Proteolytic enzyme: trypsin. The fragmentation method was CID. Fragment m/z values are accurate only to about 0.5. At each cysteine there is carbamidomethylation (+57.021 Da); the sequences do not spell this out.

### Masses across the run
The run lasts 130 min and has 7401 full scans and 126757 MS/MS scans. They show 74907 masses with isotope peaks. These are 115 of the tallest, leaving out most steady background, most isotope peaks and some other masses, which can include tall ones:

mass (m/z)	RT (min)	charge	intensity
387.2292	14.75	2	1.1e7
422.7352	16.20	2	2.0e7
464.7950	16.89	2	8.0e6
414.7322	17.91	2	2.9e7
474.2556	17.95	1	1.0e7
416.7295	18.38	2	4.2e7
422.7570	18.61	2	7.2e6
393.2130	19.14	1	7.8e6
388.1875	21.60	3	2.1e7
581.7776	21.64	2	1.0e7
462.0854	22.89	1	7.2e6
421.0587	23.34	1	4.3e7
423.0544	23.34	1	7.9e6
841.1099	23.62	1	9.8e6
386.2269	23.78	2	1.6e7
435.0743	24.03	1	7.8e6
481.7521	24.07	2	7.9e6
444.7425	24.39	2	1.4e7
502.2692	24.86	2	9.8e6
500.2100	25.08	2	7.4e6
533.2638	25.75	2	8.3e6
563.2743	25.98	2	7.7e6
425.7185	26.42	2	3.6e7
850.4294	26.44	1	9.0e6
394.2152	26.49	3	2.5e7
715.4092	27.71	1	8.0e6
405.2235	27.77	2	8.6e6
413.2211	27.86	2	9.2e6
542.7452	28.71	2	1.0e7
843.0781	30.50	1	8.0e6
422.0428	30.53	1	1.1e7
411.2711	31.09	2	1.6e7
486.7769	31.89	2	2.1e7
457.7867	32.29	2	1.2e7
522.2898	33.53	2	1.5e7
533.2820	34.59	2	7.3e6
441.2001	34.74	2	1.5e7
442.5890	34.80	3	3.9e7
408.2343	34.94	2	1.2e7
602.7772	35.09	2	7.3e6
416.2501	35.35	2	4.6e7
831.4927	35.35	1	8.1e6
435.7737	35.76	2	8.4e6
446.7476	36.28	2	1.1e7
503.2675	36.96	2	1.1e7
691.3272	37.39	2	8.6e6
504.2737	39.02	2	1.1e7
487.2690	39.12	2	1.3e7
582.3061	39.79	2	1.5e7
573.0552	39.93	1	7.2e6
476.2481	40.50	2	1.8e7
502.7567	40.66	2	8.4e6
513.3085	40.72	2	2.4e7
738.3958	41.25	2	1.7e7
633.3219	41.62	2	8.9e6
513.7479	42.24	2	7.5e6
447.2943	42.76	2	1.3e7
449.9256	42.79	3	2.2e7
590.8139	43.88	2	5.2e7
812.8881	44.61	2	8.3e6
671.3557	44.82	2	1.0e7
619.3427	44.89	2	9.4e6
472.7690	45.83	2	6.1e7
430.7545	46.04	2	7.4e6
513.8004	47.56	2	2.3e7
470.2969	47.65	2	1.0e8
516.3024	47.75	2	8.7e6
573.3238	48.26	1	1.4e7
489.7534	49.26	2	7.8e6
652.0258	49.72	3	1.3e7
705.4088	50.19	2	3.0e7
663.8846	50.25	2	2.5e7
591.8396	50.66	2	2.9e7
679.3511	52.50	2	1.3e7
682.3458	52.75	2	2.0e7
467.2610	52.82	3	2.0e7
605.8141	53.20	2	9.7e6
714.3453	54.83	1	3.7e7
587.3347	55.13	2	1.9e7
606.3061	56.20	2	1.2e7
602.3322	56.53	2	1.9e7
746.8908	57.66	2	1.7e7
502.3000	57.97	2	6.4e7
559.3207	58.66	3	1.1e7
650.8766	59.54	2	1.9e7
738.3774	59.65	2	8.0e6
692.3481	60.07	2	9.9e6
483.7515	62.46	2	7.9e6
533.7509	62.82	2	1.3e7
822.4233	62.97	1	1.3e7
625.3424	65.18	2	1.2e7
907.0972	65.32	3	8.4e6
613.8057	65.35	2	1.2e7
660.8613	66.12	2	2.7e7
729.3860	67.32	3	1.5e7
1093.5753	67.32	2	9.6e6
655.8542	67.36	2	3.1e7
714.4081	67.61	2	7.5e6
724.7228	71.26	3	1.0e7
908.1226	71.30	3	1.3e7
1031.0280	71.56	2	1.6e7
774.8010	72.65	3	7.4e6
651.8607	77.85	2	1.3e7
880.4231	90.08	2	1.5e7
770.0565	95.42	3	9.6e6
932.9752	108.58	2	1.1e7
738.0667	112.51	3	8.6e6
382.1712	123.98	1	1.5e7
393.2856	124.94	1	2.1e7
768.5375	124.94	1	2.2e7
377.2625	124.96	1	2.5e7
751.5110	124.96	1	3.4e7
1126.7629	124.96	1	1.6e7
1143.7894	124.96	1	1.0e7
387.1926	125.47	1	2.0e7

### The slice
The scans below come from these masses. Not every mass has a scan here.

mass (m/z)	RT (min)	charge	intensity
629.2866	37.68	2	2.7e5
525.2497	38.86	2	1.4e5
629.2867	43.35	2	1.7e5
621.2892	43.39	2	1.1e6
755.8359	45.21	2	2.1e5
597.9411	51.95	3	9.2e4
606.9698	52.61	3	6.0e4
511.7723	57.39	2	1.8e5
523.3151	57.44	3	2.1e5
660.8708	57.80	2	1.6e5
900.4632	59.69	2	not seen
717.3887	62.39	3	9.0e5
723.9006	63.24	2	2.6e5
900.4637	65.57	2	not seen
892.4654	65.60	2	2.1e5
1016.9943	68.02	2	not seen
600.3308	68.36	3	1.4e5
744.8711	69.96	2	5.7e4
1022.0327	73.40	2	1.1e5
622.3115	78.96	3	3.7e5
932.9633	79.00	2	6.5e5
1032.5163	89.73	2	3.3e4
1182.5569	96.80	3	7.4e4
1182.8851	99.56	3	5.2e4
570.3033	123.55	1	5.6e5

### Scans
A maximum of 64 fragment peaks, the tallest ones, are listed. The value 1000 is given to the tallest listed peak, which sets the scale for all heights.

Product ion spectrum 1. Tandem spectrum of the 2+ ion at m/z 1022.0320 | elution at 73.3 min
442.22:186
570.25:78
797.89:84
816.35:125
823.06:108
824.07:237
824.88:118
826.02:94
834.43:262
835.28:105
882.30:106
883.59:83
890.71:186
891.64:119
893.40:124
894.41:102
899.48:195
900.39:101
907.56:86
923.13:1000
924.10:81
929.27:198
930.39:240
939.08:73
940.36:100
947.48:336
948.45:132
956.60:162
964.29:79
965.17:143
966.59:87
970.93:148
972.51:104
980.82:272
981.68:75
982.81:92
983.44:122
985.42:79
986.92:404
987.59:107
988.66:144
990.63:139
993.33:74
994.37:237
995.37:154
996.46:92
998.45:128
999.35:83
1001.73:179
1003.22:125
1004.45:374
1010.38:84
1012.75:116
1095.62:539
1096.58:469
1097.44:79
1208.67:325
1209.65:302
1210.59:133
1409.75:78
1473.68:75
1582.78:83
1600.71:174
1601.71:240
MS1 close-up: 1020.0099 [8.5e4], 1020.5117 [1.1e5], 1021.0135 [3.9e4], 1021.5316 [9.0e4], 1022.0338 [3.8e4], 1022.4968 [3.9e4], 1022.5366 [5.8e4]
Hits:
1) DDFAGQTVLPVSELQPGIR with an M+1 precursor (prob. 90%)
Fragment ions: 442.22 y4, 570.25 y5, 816.35 b8-H2O, 834.43 b8, 835.28 b8 isotope, 899.48 y8, 900.39 y8 isotope, 930.39 b9-NH3, 947.48 b9, 948.45 b9 isotope, 964.29 y18^2+, 998.45 y9, 999.35 y9 isotope, 1012.75 p-H2O^2+, 1095.62 y10, 1096.58 y10 isotope, 1208.67 y11, 1209.65 y11 isotope, 1582.78 b15-H2O, 1600.71 b15

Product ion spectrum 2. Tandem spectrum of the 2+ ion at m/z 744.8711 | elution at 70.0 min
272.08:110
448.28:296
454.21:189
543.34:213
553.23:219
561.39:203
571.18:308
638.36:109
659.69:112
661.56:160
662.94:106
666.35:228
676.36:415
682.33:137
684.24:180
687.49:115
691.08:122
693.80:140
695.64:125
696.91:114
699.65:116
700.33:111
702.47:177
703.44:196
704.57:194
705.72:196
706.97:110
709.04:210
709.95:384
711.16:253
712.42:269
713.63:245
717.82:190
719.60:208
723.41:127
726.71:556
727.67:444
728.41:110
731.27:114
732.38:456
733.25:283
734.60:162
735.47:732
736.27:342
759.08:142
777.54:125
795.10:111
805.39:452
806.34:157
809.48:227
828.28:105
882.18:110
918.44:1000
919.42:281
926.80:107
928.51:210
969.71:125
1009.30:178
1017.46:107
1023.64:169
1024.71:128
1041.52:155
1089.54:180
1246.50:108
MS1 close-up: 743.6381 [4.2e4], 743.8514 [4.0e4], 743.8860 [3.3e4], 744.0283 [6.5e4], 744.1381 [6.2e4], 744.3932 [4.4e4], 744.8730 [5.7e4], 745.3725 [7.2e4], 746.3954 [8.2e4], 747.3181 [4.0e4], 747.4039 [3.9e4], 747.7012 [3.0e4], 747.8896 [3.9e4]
Hits:
1) EINDVLEDICIR (prob. 99%)
Fragment ions: 448.28 y3, 454.21 b4-H2O, 543.34 y4-H2O or a5, 553.23 b5-H2O, 561.39 y4, 571.18 b5, 666.35 b6-H2O, 676.36 y5, 684.24 b6, 735.47 p-H2O^2+, 805.39 y6, 806.34 y6 isotope, 918.44 y7, 919.42 y7 isotope, 928.51 b8, 1017.46 y8, 1041.52 b9, 1246.50 y10

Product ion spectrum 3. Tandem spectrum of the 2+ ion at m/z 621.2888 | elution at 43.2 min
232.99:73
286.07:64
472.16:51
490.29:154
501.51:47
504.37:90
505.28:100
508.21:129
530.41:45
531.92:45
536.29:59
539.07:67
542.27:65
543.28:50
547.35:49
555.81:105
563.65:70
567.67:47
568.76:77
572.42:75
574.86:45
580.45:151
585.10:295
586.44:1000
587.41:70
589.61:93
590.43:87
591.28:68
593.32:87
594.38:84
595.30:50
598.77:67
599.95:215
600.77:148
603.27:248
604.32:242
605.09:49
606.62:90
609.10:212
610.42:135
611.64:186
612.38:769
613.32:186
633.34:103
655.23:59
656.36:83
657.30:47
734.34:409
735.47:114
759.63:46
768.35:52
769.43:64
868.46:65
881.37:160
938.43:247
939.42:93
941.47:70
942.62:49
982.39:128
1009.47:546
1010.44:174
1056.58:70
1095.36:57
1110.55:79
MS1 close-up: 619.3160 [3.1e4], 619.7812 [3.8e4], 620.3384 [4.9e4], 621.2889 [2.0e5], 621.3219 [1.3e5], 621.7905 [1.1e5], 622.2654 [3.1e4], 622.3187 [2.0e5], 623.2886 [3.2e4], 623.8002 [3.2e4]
Hits:
1) MTAGFTEEDLK (prob. 99%)
Fragment ions: 232.99 b2, 286.07 b3-H2O, 490.29 b5-H2O, 504.37 y4, 505.28 y9^2+, 508.21 b5, 555.81 y10^2+, 612.38 p-H2O^2+, 633.34 y5, 734.34 y6, 735.47 y6 isotope, 881.37 y7, 938.43 y8, 939.42 y8 isotope, 982.39 b9, 1009.47 y9, 1010.44 y9 isotope, 1095.36 b10, 1110.55 y10

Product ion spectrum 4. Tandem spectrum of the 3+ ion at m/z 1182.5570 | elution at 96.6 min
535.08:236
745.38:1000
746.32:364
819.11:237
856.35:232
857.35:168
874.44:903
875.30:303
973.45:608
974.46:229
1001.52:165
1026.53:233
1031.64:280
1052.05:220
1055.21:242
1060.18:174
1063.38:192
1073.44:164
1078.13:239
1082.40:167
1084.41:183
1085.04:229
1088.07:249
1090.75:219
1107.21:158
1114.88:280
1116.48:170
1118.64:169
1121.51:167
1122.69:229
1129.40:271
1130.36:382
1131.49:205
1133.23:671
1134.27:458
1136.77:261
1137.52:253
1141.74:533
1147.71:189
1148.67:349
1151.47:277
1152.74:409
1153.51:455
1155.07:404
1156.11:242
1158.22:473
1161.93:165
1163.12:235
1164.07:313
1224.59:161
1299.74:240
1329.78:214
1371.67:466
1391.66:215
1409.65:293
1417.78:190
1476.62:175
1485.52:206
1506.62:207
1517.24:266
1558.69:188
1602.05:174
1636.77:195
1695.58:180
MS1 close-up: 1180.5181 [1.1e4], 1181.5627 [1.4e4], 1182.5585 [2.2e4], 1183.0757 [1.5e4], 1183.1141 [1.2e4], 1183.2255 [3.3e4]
Hits:
1) DLDAVGENGEEIENPLTLLNDASYVEPLGNCGK (prob. 90%)
Fragment ions: 745.38 y7, 746.32 y7 isotope, 819.11 y15^2+, 874.44 y8, 875.30 y8 isotope, 973.45 y9, 974.46 y9 isotope, 1060.18 b20-H2O^2+, 1088.07 y20^2+, 1129.40 b11, 1152.74 y21^2+, 1161.93 b22^2+, 1224.59 b12-H2O, 1371.67 b13, 1391.66 y13-H2O, 1409.65 y13, 1485.52 b14, 1506.62 y14-NH3 or b28^2+, 1602.05 y30^2+, 1636.77 y15

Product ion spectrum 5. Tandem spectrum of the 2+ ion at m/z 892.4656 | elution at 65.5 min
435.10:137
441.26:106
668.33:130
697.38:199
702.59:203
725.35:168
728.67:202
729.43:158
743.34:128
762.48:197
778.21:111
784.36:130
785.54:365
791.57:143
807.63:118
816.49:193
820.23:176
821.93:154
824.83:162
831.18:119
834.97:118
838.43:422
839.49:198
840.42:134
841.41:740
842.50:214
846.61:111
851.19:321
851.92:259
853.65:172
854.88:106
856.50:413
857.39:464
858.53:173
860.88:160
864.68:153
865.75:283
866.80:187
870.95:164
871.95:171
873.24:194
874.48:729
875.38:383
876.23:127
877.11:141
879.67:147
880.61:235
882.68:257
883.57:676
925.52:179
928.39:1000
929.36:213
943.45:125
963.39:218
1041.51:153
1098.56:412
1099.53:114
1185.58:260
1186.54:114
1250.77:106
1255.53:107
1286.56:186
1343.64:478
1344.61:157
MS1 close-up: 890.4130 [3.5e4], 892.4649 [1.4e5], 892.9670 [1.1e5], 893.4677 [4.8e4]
Hits:
1) ITLIGTSGISGSYVEMR (prob. 99%)
Fragment ions: 435.10 y3, 441.26 b4, 668.33 b7-H2O, 697.38 y5, 725.35 b8-H2O, 784.36 y6, 785.54 y15^2+, 838.43 b9-H2O, 839.49 b9-H2O isotope, 841.41 y7, 842.50 y7 isotope, 856.50 b9, 883.57 p-H2O^2+, 925.52 b10-H2O, 928.39 y8, 929.36 y8 isotope, 1041.51 y9, 1098.56 y10, 1099.53 y10 isotope, 1185.58 y11, 1186.54 y11 isotope, 1250.77 b13, 1286.56 y12, 1343.64 y13, 1344.61 y13 isotope

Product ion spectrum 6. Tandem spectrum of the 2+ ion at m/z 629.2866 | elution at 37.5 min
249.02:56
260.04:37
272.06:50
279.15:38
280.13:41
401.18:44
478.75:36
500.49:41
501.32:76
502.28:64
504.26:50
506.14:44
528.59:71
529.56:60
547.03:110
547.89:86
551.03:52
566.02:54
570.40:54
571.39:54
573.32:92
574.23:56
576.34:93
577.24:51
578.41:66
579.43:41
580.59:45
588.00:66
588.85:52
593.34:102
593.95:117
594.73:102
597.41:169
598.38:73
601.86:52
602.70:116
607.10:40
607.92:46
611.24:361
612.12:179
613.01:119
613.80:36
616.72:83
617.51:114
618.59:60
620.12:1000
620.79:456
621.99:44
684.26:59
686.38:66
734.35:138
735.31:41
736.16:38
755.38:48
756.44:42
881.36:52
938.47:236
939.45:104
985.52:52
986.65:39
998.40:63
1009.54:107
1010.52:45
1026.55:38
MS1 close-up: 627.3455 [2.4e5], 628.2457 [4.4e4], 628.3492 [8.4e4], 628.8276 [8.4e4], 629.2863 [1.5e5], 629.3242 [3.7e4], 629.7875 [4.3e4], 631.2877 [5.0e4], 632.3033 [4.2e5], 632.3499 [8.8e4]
Compared with scan 3, the neutral mass is about 16.00 Da heavier. Recurring here: that scan's y4, y6, y7, y8 and y9. Moved by the same mass: that scan's b2 to 249.02, b9 to 998.40.
Hits:
1) M[Oxidation]TAGFTEEDLK (prob. 99%)
Fragment ions: 249.02 b2, 504.26 y4, 506.14 b5-H2O, 547.03 y10-H2O^2+, 620.12 p-H2O^2+, 734.35 y6, 735.31 y6 isotope, 881.36 y7, 938.47 y8, 939.45 y8 isotope, 998.40 b9, 1009.54 y9, 1010.52 y9 isotope

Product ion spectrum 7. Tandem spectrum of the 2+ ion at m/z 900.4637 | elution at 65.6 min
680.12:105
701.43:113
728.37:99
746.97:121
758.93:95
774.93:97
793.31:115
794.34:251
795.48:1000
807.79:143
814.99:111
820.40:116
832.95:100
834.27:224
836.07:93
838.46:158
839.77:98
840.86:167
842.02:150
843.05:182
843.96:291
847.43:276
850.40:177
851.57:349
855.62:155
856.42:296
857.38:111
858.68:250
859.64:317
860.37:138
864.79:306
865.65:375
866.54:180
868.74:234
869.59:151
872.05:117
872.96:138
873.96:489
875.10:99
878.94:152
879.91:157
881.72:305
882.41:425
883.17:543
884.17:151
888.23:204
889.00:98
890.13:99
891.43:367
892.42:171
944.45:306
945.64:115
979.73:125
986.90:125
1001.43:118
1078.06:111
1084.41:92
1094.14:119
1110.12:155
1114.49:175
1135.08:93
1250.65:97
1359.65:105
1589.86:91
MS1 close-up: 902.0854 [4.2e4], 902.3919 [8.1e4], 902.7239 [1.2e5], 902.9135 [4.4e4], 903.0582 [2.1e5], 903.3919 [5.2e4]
Compared with scan 5, the neutral mass is about 16.00 Da heavier. The peaks in common include that scan's b9 and b13. Moved by the same mass: that scan's y8 to 944.45, y10 to 1114.49, y13 to 1359.65.
Hits:
1) ITLIGTSGISGSYVEM[Oxidation]R (prob. 90%)
Fragment ions: 838.46 b9-H2O, 843.96 y16^2+, 856.42 b9, 891.43 p-H2O^2+, 944.45 y8, 945.64 y8 isotope, 1114.49 y10, 1250.65 b13, 1359.65 y13

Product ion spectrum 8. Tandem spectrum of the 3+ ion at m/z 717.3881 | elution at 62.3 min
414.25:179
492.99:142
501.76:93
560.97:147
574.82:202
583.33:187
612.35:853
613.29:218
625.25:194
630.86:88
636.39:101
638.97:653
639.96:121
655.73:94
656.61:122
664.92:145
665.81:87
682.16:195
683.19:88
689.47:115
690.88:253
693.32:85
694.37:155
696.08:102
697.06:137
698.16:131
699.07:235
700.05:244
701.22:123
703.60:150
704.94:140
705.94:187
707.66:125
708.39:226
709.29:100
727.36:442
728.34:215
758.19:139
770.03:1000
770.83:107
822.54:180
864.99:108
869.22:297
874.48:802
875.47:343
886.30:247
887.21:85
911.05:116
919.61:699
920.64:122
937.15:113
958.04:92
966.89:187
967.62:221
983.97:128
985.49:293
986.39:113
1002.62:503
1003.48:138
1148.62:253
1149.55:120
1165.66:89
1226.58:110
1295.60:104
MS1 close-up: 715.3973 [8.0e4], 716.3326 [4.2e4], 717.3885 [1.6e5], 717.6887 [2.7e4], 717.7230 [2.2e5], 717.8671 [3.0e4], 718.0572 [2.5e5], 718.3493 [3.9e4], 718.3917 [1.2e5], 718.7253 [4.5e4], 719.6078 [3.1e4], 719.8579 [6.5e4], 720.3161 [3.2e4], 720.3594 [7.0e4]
Hits:
1) AIKPILGEYYQFDPTPVAK (prob. 99%)
Fragment ions: 414.25 y4, 501.76 y9^2+, 583.33 y10^2+, 612.35 y6, 613.29 y6 isotope, 636.39 b6, 638.97 b11^2+, 664.92 y11^2+, 727.36 y7, 728.34 y7 isotope, 758.19 y13^2+, 770.03 b13^2+, 822.54 b8, 869.22 b15^2+, 874.48 y8, 875.47 y8 isotope, 919.61 y16^2+, 983.97 y17^2+, 985.49 b9 or y9-NH3, 1002.62 b18^2+ or y9, 1148.62 b10, 1149.55 b10 isotope, 1165.66 y10

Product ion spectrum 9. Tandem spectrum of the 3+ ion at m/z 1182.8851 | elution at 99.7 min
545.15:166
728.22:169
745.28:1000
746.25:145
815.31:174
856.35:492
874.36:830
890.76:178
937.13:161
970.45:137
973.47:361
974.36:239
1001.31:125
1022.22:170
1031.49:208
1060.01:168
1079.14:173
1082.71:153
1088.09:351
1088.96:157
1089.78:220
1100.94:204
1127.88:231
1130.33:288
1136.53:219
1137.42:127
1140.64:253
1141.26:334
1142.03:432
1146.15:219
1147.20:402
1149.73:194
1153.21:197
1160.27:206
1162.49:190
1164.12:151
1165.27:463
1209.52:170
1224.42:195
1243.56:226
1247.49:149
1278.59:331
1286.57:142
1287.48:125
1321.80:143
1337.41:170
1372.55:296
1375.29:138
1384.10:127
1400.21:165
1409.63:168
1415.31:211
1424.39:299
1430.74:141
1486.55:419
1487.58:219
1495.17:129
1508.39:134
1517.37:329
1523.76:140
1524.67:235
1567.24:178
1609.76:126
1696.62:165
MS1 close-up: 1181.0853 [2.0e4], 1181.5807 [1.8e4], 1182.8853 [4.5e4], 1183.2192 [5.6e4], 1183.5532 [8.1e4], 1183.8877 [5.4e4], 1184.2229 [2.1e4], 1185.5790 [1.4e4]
Compared with scan 4, this peptide measures about 0.98 Da heavier. Recurring here: scan 4's y7, y8, y9, y13 and y20^2+.
Hits:
1) DLDAVGEN[Deamidated]GEEIENPLTLLNDASYVEPLGNCGK (prob. 85%)
Fragment ions: 745.28 y7, 746.25 y7 isotope, 815.31 b8, 856.35 y8-H2O, 874.36 y8, 973.47 y9, 974.36 y9 isotope, 1001.31 b10, 1031.49 y19^2+, 1079.14 y20-H2O^2+, 1088.09 y20^2+, 1130.33 b11, 1136.53 y10, 1137.42 y10 isotope, 1162.49 b22^2+, 1243.56 b12, 1278.59 b24-H2O^2+, 1372.55 b13, 1409.63 y13, 1415.31 y26-H2O^2+, 1424.39 y26^2+, 1486.55 b14, 1487.58 b14 isotope, 1517.37 y28^2+, 1523.76 y14, 1696.62 b16

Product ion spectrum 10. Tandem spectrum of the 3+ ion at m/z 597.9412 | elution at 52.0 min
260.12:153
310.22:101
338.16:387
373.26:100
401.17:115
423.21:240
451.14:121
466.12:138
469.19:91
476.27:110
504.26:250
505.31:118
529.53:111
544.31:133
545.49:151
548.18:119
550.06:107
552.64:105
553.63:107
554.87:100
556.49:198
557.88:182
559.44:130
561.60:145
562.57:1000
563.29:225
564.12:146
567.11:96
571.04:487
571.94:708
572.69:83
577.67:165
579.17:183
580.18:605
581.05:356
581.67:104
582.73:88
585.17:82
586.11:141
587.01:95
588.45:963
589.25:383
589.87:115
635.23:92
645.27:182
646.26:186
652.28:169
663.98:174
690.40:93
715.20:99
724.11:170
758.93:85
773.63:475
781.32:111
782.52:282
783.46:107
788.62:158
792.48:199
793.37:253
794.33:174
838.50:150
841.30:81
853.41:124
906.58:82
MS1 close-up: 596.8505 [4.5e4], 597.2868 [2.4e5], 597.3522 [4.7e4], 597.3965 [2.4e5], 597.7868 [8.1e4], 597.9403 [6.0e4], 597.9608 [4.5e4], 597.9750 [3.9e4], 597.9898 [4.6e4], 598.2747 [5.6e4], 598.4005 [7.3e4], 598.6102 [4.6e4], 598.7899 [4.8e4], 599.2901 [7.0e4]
Hits:
1) DMVEHTQIGEWYQR (prob. 99%)
Fragment ions: 466.12 y3, 476.27 y7^2+, 571.04 b10^2+, 652.28 y4, 663.98 b11^2+, 724.11 y11^2+, 773.63 y12^2+, 781.32 y5, 838.50 y6, 841.30 b7

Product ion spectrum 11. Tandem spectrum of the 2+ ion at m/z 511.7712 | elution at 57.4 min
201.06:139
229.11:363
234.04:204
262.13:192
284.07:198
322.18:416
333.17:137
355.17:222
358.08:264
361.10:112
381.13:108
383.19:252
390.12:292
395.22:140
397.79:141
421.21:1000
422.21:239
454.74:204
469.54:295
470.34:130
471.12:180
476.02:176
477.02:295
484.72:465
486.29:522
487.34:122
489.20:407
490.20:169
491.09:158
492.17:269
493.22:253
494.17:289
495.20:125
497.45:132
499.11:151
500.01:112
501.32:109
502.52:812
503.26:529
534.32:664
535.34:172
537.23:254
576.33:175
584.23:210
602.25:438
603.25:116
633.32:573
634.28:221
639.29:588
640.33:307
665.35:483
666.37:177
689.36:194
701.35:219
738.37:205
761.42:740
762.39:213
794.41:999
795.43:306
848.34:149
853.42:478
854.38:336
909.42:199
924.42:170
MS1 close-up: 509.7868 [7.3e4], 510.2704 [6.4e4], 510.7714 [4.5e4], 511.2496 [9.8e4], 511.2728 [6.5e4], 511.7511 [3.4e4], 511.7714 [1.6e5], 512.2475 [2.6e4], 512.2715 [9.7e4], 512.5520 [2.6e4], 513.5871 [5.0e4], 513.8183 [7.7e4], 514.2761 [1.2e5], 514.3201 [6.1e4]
Hits:
1) LDEMIVFR (prob. 95%)
Fragment ions: 201.06 a2, 229.11 b2, 322.18 y2, 333.17 y5^2+, 358.08 b3, 397.79 y6^2+, 421.21 y3, 422.21 y3 isotope, 471.12 b4-H2O, 489.20 b4, 490.20 b4 isotope, 502.52 p-H2O^2+, 534.32 y4, 535.34 y4 isotope, 584.23 b5-H2O, 602.25 b5, 603.25 b5 isotope, 665.35 y5, 666.37 y5 isotope, 701.35 b6, 794.41 y6, 795.43 y6 isotope, 848.34 b7, 909.42 y7

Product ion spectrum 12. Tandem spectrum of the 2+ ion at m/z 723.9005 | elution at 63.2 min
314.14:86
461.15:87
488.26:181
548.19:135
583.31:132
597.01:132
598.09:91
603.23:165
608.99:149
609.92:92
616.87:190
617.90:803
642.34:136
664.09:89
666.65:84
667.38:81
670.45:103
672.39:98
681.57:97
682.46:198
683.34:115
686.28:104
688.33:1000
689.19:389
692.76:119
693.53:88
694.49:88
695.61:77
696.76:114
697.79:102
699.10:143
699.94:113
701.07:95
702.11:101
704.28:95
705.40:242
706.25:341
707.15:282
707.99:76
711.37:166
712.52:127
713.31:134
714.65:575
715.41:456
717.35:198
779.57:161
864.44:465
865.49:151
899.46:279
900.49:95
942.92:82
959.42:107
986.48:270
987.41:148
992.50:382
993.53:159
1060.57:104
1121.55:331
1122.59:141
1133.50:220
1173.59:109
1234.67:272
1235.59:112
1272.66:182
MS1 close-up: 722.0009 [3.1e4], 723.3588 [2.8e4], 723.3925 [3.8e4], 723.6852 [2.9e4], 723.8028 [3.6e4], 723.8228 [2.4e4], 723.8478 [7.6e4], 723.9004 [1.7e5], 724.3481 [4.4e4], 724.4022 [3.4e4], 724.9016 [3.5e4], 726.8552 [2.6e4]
Hits:
1) LVLEQFNDTLVR (prob. 99%)
Fragment ions: 488.26 y4, 583.31 b5, 603.23 y5, 617.90 y10^2+, 667.38 y11^2+, 713.31 b6-NH3, 714.65 p-H2O^2+, 717.35 y6, 864.44 y7, 865.49 y7 isotope, 959.42 b8, 992.50 y8, 993.53 y8 isotope, 1060.57 b9, 1121.55 y9, 1122.59 y9 isotope, 1173.59 b10, 1234.67 y10, 1235.59 y10 isotope, 1272.66 b11

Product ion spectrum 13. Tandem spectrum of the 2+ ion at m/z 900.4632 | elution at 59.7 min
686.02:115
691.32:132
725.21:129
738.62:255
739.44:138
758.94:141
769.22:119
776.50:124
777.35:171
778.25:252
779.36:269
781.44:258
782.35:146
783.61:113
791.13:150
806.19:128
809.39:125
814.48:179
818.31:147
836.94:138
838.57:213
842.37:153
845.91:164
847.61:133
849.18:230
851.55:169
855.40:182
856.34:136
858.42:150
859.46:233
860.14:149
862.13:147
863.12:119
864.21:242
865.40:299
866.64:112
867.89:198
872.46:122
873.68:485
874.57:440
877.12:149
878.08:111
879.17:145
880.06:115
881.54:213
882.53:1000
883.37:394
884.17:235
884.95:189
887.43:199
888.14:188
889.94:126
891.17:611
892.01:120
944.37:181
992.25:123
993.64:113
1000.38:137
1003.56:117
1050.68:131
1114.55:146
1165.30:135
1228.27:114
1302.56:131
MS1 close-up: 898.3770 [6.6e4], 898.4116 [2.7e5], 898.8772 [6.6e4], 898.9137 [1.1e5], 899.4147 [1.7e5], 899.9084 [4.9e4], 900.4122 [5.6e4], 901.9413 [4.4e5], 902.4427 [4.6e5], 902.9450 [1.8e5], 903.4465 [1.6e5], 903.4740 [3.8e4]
Against scan 5, the neutral mass is about 16.00 Da heavier. Shifted by that mass: that scan's y8 to 944.37, y10 to 1114.55, y12 to 1302.56.
Hits:
1) ITLIGTSGISGSYVEM[Oxidation]R (prob. 90%)
Fragment ions: 838.57 b9-H2O, 891.17 p-H2O^2+, 944.37 y8, 1114.55 y10, 1302.56 y12

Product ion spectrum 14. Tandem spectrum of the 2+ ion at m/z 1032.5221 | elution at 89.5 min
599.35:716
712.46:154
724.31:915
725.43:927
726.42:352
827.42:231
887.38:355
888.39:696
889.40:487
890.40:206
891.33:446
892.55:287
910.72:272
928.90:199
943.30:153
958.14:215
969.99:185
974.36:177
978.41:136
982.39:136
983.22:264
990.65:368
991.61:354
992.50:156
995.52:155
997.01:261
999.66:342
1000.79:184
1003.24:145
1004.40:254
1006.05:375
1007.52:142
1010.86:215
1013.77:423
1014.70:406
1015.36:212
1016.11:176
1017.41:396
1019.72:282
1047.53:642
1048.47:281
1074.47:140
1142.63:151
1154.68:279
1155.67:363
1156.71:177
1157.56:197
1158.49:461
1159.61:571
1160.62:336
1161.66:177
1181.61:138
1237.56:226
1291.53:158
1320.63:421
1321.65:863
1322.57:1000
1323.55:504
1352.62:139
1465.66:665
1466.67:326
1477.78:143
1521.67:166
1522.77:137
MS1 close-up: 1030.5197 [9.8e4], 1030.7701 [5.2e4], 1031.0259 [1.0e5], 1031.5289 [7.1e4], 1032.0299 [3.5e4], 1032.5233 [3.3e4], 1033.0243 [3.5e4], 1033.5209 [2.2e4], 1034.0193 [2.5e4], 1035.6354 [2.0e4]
Hits:
1) MIQAVDDMLGYDIPELLK (prob. 99%)
Fragment ions: 599.35 y5, 712.46 y6, 827.42 y7, 887.38 b8-NH3, 910.72 y16^2+, 990.65 y8, 1017.41 b9, 1047.53 y9, 1048.47 y9 isotope, 1074.47 b10, 1142.63 y10-H2O, 1160.62 y10, 1161.66 y10 isotope, 1237.56 b11, 1291.53 y11, 1352.62 b12, 1465.66 b13, 1466.67 b13 isotope, 1521.67 y13, 1522.77 y13 isotope

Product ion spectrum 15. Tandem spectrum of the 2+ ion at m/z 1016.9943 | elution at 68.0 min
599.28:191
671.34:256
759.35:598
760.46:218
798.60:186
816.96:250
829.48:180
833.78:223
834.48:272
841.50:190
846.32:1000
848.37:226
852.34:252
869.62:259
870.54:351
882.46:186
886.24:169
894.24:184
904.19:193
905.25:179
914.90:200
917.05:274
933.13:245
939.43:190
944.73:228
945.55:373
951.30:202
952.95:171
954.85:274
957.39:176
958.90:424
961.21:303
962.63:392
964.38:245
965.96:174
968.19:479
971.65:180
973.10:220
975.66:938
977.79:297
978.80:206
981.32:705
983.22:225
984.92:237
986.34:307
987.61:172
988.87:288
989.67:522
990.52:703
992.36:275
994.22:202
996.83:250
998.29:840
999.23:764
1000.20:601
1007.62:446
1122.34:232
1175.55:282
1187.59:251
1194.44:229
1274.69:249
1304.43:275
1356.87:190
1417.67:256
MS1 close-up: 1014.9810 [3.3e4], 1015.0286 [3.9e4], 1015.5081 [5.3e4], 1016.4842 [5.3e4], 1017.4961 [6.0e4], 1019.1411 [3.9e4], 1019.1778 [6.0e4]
Hits:
1) QFIQVLEDDVSPAEAESR (prob. 90%)
Fragment ions: 599.28 b5-NH3, 759.35 y7, 760.46 y7 isotope, 841.50 b7-NH3, 846.32 y8, 945.55 y9, 952.95 y17^2+, 1007.62 p-H2O^2+, 1175.55 y11, 1187.59 b10, 1274.69 b11, 1304.43 y12, 1417.67 y13

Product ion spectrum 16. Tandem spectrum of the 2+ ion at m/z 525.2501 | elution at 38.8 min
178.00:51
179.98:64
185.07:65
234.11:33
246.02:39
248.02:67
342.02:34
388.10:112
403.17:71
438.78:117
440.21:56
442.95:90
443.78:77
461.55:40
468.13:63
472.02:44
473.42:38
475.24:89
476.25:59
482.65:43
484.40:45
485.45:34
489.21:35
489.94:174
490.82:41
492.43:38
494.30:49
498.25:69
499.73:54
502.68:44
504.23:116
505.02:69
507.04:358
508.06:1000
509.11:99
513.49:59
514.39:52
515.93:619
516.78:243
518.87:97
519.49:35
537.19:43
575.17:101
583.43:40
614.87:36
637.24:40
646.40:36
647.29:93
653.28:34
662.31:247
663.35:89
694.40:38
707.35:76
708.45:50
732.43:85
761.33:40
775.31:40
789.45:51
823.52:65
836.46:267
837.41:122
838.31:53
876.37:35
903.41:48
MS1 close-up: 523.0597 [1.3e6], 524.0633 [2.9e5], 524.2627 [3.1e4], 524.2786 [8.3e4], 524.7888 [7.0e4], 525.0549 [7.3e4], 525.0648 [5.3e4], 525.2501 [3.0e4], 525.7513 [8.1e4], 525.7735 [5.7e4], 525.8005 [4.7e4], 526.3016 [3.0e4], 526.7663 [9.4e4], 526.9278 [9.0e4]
Hits:
1) [Acetyl]-MDVSATGAGAK (prob. 99%)
Fragment ions: 388.10 b3, 403.17 y5, 438.78 y10^2+, 475.24 b4, 504.23 y6, 515.93 p-H2O^2+, 575.17 y7, 647.29 b6, 662.31 y8, 663.35 y8 isotope, 761.33 y9, 775.31 b8, 876.37 y10, 903.41 b10

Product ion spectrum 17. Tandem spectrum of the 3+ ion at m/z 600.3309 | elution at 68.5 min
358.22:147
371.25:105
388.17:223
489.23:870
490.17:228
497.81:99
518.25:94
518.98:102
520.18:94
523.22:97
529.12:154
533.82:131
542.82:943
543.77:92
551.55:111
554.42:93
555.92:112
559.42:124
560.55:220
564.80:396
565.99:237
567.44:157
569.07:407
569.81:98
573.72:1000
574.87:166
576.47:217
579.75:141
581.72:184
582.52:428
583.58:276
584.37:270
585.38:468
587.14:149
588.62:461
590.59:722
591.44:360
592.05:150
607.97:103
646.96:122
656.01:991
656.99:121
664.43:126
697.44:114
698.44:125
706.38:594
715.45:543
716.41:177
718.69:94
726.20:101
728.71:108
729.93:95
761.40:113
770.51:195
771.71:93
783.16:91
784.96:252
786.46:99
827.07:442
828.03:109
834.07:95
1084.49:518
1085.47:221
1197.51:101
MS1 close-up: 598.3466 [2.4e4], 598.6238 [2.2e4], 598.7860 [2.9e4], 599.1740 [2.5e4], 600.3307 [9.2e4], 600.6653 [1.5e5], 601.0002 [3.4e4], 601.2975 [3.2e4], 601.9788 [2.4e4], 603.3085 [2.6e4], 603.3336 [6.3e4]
Hits:
1) DDLKLPTDDAILTQLK (prob. 99%)
Fragment ions: 371.25 y3-NH3, 388.17 y3, 489.23 y4, 490.17 y4 isotope, 542.82 b10^2+, 559.42 y10^2+, 585.38 b5, 607.97 y11^2+, 646.96 b12-H2O^2+, 656.01 b12^2+, 664.43 y12^2+ or b6-H2O, 697.44 y6-H2O or b13-H2O^2+, 706.38 b13^2+, 715.45 y6, 716.41 y6 isotope, 728.71 y13^2+, 770.51 b14^2+, 784.96 y14^2+, 786.46 y7, 827.07 b15^2+, 1084.49 b10, 1085.47 b10 isotope, 1197.51 b11

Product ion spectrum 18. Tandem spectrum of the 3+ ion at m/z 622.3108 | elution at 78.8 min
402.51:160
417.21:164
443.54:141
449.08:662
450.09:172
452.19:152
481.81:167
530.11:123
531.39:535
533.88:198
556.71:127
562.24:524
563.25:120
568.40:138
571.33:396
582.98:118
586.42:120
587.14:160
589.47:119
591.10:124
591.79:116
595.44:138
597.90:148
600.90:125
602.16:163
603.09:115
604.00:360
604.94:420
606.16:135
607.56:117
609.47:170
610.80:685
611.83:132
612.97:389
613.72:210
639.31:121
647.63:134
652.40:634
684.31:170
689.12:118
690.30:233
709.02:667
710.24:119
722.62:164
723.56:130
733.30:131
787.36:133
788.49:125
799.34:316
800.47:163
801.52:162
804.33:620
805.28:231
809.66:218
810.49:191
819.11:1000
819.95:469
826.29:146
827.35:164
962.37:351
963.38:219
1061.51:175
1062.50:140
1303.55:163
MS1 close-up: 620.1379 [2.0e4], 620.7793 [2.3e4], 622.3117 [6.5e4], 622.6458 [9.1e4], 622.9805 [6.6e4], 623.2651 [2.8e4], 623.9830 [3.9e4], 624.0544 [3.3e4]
Hits:
1) TQDLILDYVNQLCNR (prob. 99%)
Fragment ions: 449.08 y3, 450.09 y3 isotope, 452.19 y7^2+, 481.81 b8^2+, 531.39 b9^2+, 533.88 y8^2+, 562.24 y4, 563.25 y4 isotope, 571.33 b5, 591.10 y9^2+, 647.63 y10^2+, 652.40 b11^2+, 684.31 b6, 690.30 y5, 709.02 b12^2+, 799.34 b7, 800.47 b7 isotope, 804.33 y6, 805.28 y6 isotope, 962.37 b8, 963.38 b8 isotope, 1061.51 b9, 1062.50 b9 isotope, 1303.55 b11

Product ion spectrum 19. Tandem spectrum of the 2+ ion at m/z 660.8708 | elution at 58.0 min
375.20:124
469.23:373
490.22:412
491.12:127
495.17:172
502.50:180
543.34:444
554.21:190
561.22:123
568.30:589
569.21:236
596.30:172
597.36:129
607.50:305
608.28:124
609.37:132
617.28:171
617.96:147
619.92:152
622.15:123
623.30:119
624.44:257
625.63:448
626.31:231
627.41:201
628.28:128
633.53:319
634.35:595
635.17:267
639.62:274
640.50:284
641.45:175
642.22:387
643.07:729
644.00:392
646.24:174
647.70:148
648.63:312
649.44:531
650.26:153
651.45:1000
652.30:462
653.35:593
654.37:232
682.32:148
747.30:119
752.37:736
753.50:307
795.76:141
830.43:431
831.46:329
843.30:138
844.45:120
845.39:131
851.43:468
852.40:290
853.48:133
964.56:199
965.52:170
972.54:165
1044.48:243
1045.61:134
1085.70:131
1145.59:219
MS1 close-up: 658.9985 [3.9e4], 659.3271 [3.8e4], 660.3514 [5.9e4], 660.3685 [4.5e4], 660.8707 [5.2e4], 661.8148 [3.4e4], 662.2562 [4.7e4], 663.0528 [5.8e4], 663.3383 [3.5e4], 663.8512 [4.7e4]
Hits:
1) GAVGALVVYDVTR with an M+1 precursor (prob. 85%)
2) GAVGALVVYDISR with an M+1 precursor (prob. 15%)
Fragment ions under the best match: 375.20 y3, 469.23 b6, 490.22 y4, 491.12 y4 isotope, 568.30 b7, 569.21 b7 isotope, 596.30 y11^2+, 651.45 p-H2O^2+, 653.35 y5, 654.37 y5 isotope, 752.37 y6, 753.50 y6 isotope, 830.43 b9, 851.43 y7, 852.40 y7 isotope, 964.56 y8, 1044.48 b11, 1045.61 b11 isotope, 1145.59 b12

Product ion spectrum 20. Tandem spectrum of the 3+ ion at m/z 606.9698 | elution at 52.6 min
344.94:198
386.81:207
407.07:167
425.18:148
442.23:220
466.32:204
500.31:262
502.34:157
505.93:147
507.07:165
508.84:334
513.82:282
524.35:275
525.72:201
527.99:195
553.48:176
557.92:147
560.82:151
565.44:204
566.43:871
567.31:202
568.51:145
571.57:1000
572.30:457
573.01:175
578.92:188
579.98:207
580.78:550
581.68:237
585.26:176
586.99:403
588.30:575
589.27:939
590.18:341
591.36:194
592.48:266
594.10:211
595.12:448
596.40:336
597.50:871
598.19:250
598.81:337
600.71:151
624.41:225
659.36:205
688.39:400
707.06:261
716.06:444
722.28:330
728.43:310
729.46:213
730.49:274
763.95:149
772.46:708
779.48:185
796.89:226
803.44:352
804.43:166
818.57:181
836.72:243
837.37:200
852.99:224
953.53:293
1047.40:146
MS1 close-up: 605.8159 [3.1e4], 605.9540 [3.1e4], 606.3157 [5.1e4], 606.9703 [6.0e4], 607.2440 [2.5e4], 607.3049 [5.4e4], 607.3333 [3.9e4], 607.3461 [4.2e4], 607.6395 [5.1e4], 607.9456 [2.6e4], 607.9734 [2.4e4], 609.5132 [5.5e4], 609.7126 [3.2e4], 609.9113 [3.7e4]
Hits:
1) KQLSAMLDEDPALMEK (prob. 99%)
Fragment ions: 344.94 y6^2+, 386.81 b7^2+, 407.07 y3, 508.84 b9^2+, 524.35 y9^2+, 566.43 b10^2+, 580.78 y10^2+, 659.36 b6, 688.39 y6, 707.06 b13^2+, 772.46 b7 or b14^2+, 803.44 y7, 804.43 y7 isotope, 1047.40 y9

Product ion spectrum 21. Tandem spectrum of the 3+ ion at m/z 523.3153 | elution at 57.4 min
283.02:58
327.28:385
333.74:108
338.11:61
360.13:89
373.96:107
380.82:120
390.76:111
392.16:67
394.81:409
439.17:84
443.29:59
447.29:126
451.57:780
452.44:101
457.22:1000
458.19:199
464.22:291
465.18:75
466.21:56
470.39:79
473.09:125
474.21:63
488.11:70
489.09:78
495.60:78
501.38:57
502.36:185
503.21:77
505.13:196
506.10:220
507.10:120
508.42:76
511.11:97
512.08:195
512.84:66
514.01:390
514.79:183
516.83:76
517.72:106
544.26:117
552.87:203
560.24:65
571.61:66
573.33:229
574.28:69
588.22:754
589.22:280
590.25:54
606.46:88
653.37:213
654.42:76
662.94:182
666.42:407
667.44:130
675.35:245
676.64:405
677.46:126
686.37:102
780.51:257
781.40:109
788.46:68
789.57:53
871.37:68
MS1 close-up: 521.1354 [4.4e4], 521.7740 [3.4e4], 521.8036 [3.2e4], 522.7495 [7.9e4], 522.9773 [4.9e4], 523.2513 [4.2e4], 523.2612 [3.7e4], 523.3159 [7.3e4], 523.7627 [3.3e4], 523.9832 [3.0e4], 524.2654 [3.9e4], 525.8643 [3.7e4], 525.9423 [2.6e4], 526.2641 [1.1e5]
Hits:
1) HGGVIPNINPVLLPK (prob. 50%)
2) HGGVLPNINPVLLPK (prob. 50%)
Fragment ions under the best match: 333.74 y6^2+, 338.11 b7^2+, 390.76 y7^2+, 394.81 b8^2+, 447.29 y8^2+, 451.57 b9^2+, 464.22 b5, 465.18 b5 isotope, 470.39 y4, 552.87 y10^2+, 606.46 b12^2+, 662.94 b13^2+, 666.42 y6, 667.44 y6 isotope, 675.35 b7, 780.51 y7, 781.40 y7 isotope, 788.46 b8

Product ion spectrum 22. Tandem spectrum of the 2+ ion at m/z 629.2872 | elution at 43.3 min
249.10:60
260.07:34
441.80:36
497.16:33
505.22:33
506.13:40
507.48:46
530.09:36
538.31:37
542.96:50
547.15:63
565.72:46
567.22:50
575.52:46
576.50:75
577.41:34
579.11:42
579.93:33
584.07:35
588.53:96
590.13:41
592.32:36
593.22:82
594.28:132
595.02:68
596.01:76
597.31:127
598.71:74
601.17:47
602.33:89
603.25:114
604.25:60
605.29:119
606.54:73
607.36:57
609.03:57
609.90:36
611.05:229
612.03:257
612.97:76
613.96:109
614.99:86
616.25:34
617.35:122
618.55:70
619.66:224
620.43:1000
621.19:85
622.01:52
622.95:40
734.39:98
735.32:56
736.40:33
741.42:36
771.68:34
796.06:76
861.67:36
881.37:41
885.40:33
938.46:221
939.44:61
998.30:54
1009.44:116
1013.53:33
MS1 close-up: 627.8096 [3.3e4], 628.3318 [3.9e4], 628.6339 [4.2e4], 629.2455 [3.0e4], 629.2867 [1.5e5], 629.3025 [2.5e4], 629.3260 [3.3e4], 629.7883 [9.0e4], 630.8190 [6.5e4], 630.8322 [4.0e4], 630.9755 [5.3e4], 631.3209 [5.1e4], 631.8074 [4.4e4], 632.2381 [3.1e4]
The same precursor as scan 6, but 6 min later. Shared peaks include scan 6's b2, b9, y6, y7, y8 and y9.
Hits:
1) M[Oxidation]TAGFTEEDLK (prob. 98%)
Fragment ions: 249.10 b2, 260.07 y2, 506.13 b5-H2O, 597.31 a6, 616.25 y5-NH3, 620.43 p-H2O^2+, 734.39 y6, 735.32 y6 isotope, 881.37 y7, 938.46 y8, 939.44 y8 isotope, 998.30 b9, 1009.44 y9

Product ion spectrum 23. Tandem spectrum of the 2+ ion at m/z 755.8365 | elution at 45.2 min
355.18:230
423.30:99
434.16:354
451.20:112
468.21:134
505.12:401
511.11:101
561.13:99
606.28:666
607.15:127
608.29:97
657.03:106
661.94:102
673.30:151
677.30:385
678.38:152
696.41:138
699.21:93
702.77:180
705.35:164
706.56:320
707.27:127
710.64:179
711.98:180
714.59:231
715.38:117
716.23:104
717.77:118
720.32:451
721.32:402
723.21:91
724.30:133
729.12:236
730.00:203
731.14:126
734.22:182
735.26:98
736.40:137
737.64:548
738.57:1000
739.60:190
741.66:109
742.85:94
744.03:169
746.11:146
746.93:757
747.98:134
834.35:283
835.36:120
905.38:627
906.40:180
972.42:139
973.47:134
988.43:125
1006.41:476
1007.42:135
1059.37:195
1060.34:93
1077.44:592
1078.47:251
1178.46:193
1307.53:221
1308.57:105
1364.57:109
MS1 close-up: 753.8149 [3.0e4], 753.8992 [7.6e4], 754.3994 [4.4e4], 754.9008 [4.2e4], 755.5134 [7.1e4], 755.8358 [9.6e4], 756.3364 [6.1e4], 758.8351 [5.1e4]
Hits:
1) IFGDQDSAATATEGQ (prob. 99%)
Fragment ions: 434.16 y4, 505.12 y5, 561.13 b5, 606.28 y6, 607.15 y6 isotope, 677.30 y7, 678.38 y7 isotope, 746.93 p-H2O^2+, 834.35 b8, 835.36 y9, 905.38 b9, 906.40 b9 isotope, 988.43 b10-H2O, 1006.41 b10, 1007.42 b10 isotope, 1059.37 b11-H2O, 1060.34 b11-H2O isotope, 1077.44 b11, 1078.47 y11, 1178.46 b12, 1307.53 b13, 1308.57 b13 isotope, 1364.57 b14

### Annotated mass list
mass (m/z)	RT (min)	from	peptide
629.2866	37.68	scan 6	M[Oxidation]TAGFTEEDLK
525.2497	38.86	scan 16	[Acetyl]-MDVSATGAGAK
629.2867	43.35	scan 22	M[Oxidation]TAGFTEEDLK
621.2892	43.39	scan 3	MTAGFTEEDLK
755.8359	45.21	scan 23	IFGDQDSAATATEGQ
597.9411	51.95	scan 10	DMVEHTQIGEWYQR
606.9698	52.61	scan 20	KQLSAMLDEDPALMEK
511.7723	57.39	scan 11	LDEMIVFR
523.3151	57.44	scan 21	HGGVIPNINPVLLPK (I or L uncertain)
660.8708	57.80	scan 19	GAVGALVVYDVTR with an M+1 precursor
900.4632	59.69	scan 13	ITLIGTSGISGSYVEM[Oxidation]R
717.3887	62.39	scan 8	AIKPILGEYYQFDPTPVAK
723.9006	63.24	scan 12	LVLEQFNDTLVR
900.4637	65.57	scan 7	ITLIGTSGISGSYVEM[Oxidation]R
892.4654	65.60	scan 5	ITLIGTSGISGSYVEMR
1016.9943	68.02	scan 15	QFIQVLEDDVSPAEAESR
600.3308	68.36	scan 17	DDLKLPTDDAILTQLK
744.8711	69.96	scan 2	EINDVLEDICIR
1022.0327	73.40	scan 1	DDFAGQTVLPVSELQPGIR with an M+1 precursor
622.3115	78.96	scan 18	TQDLILDYVNQLCNR
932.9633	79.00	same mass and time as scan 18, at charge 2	TQDLILDYVNQLCNR
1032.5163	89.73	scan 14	MIQAVDDMLGYDIPELLK
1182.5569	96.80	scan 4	DLDAVGENGEEIENPLTLLNDASYVEPLGNCGK
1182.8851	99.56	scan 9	DLDAVGEN[Deamidated]GEEIENPLTLLNDASYVEPLGNCGK
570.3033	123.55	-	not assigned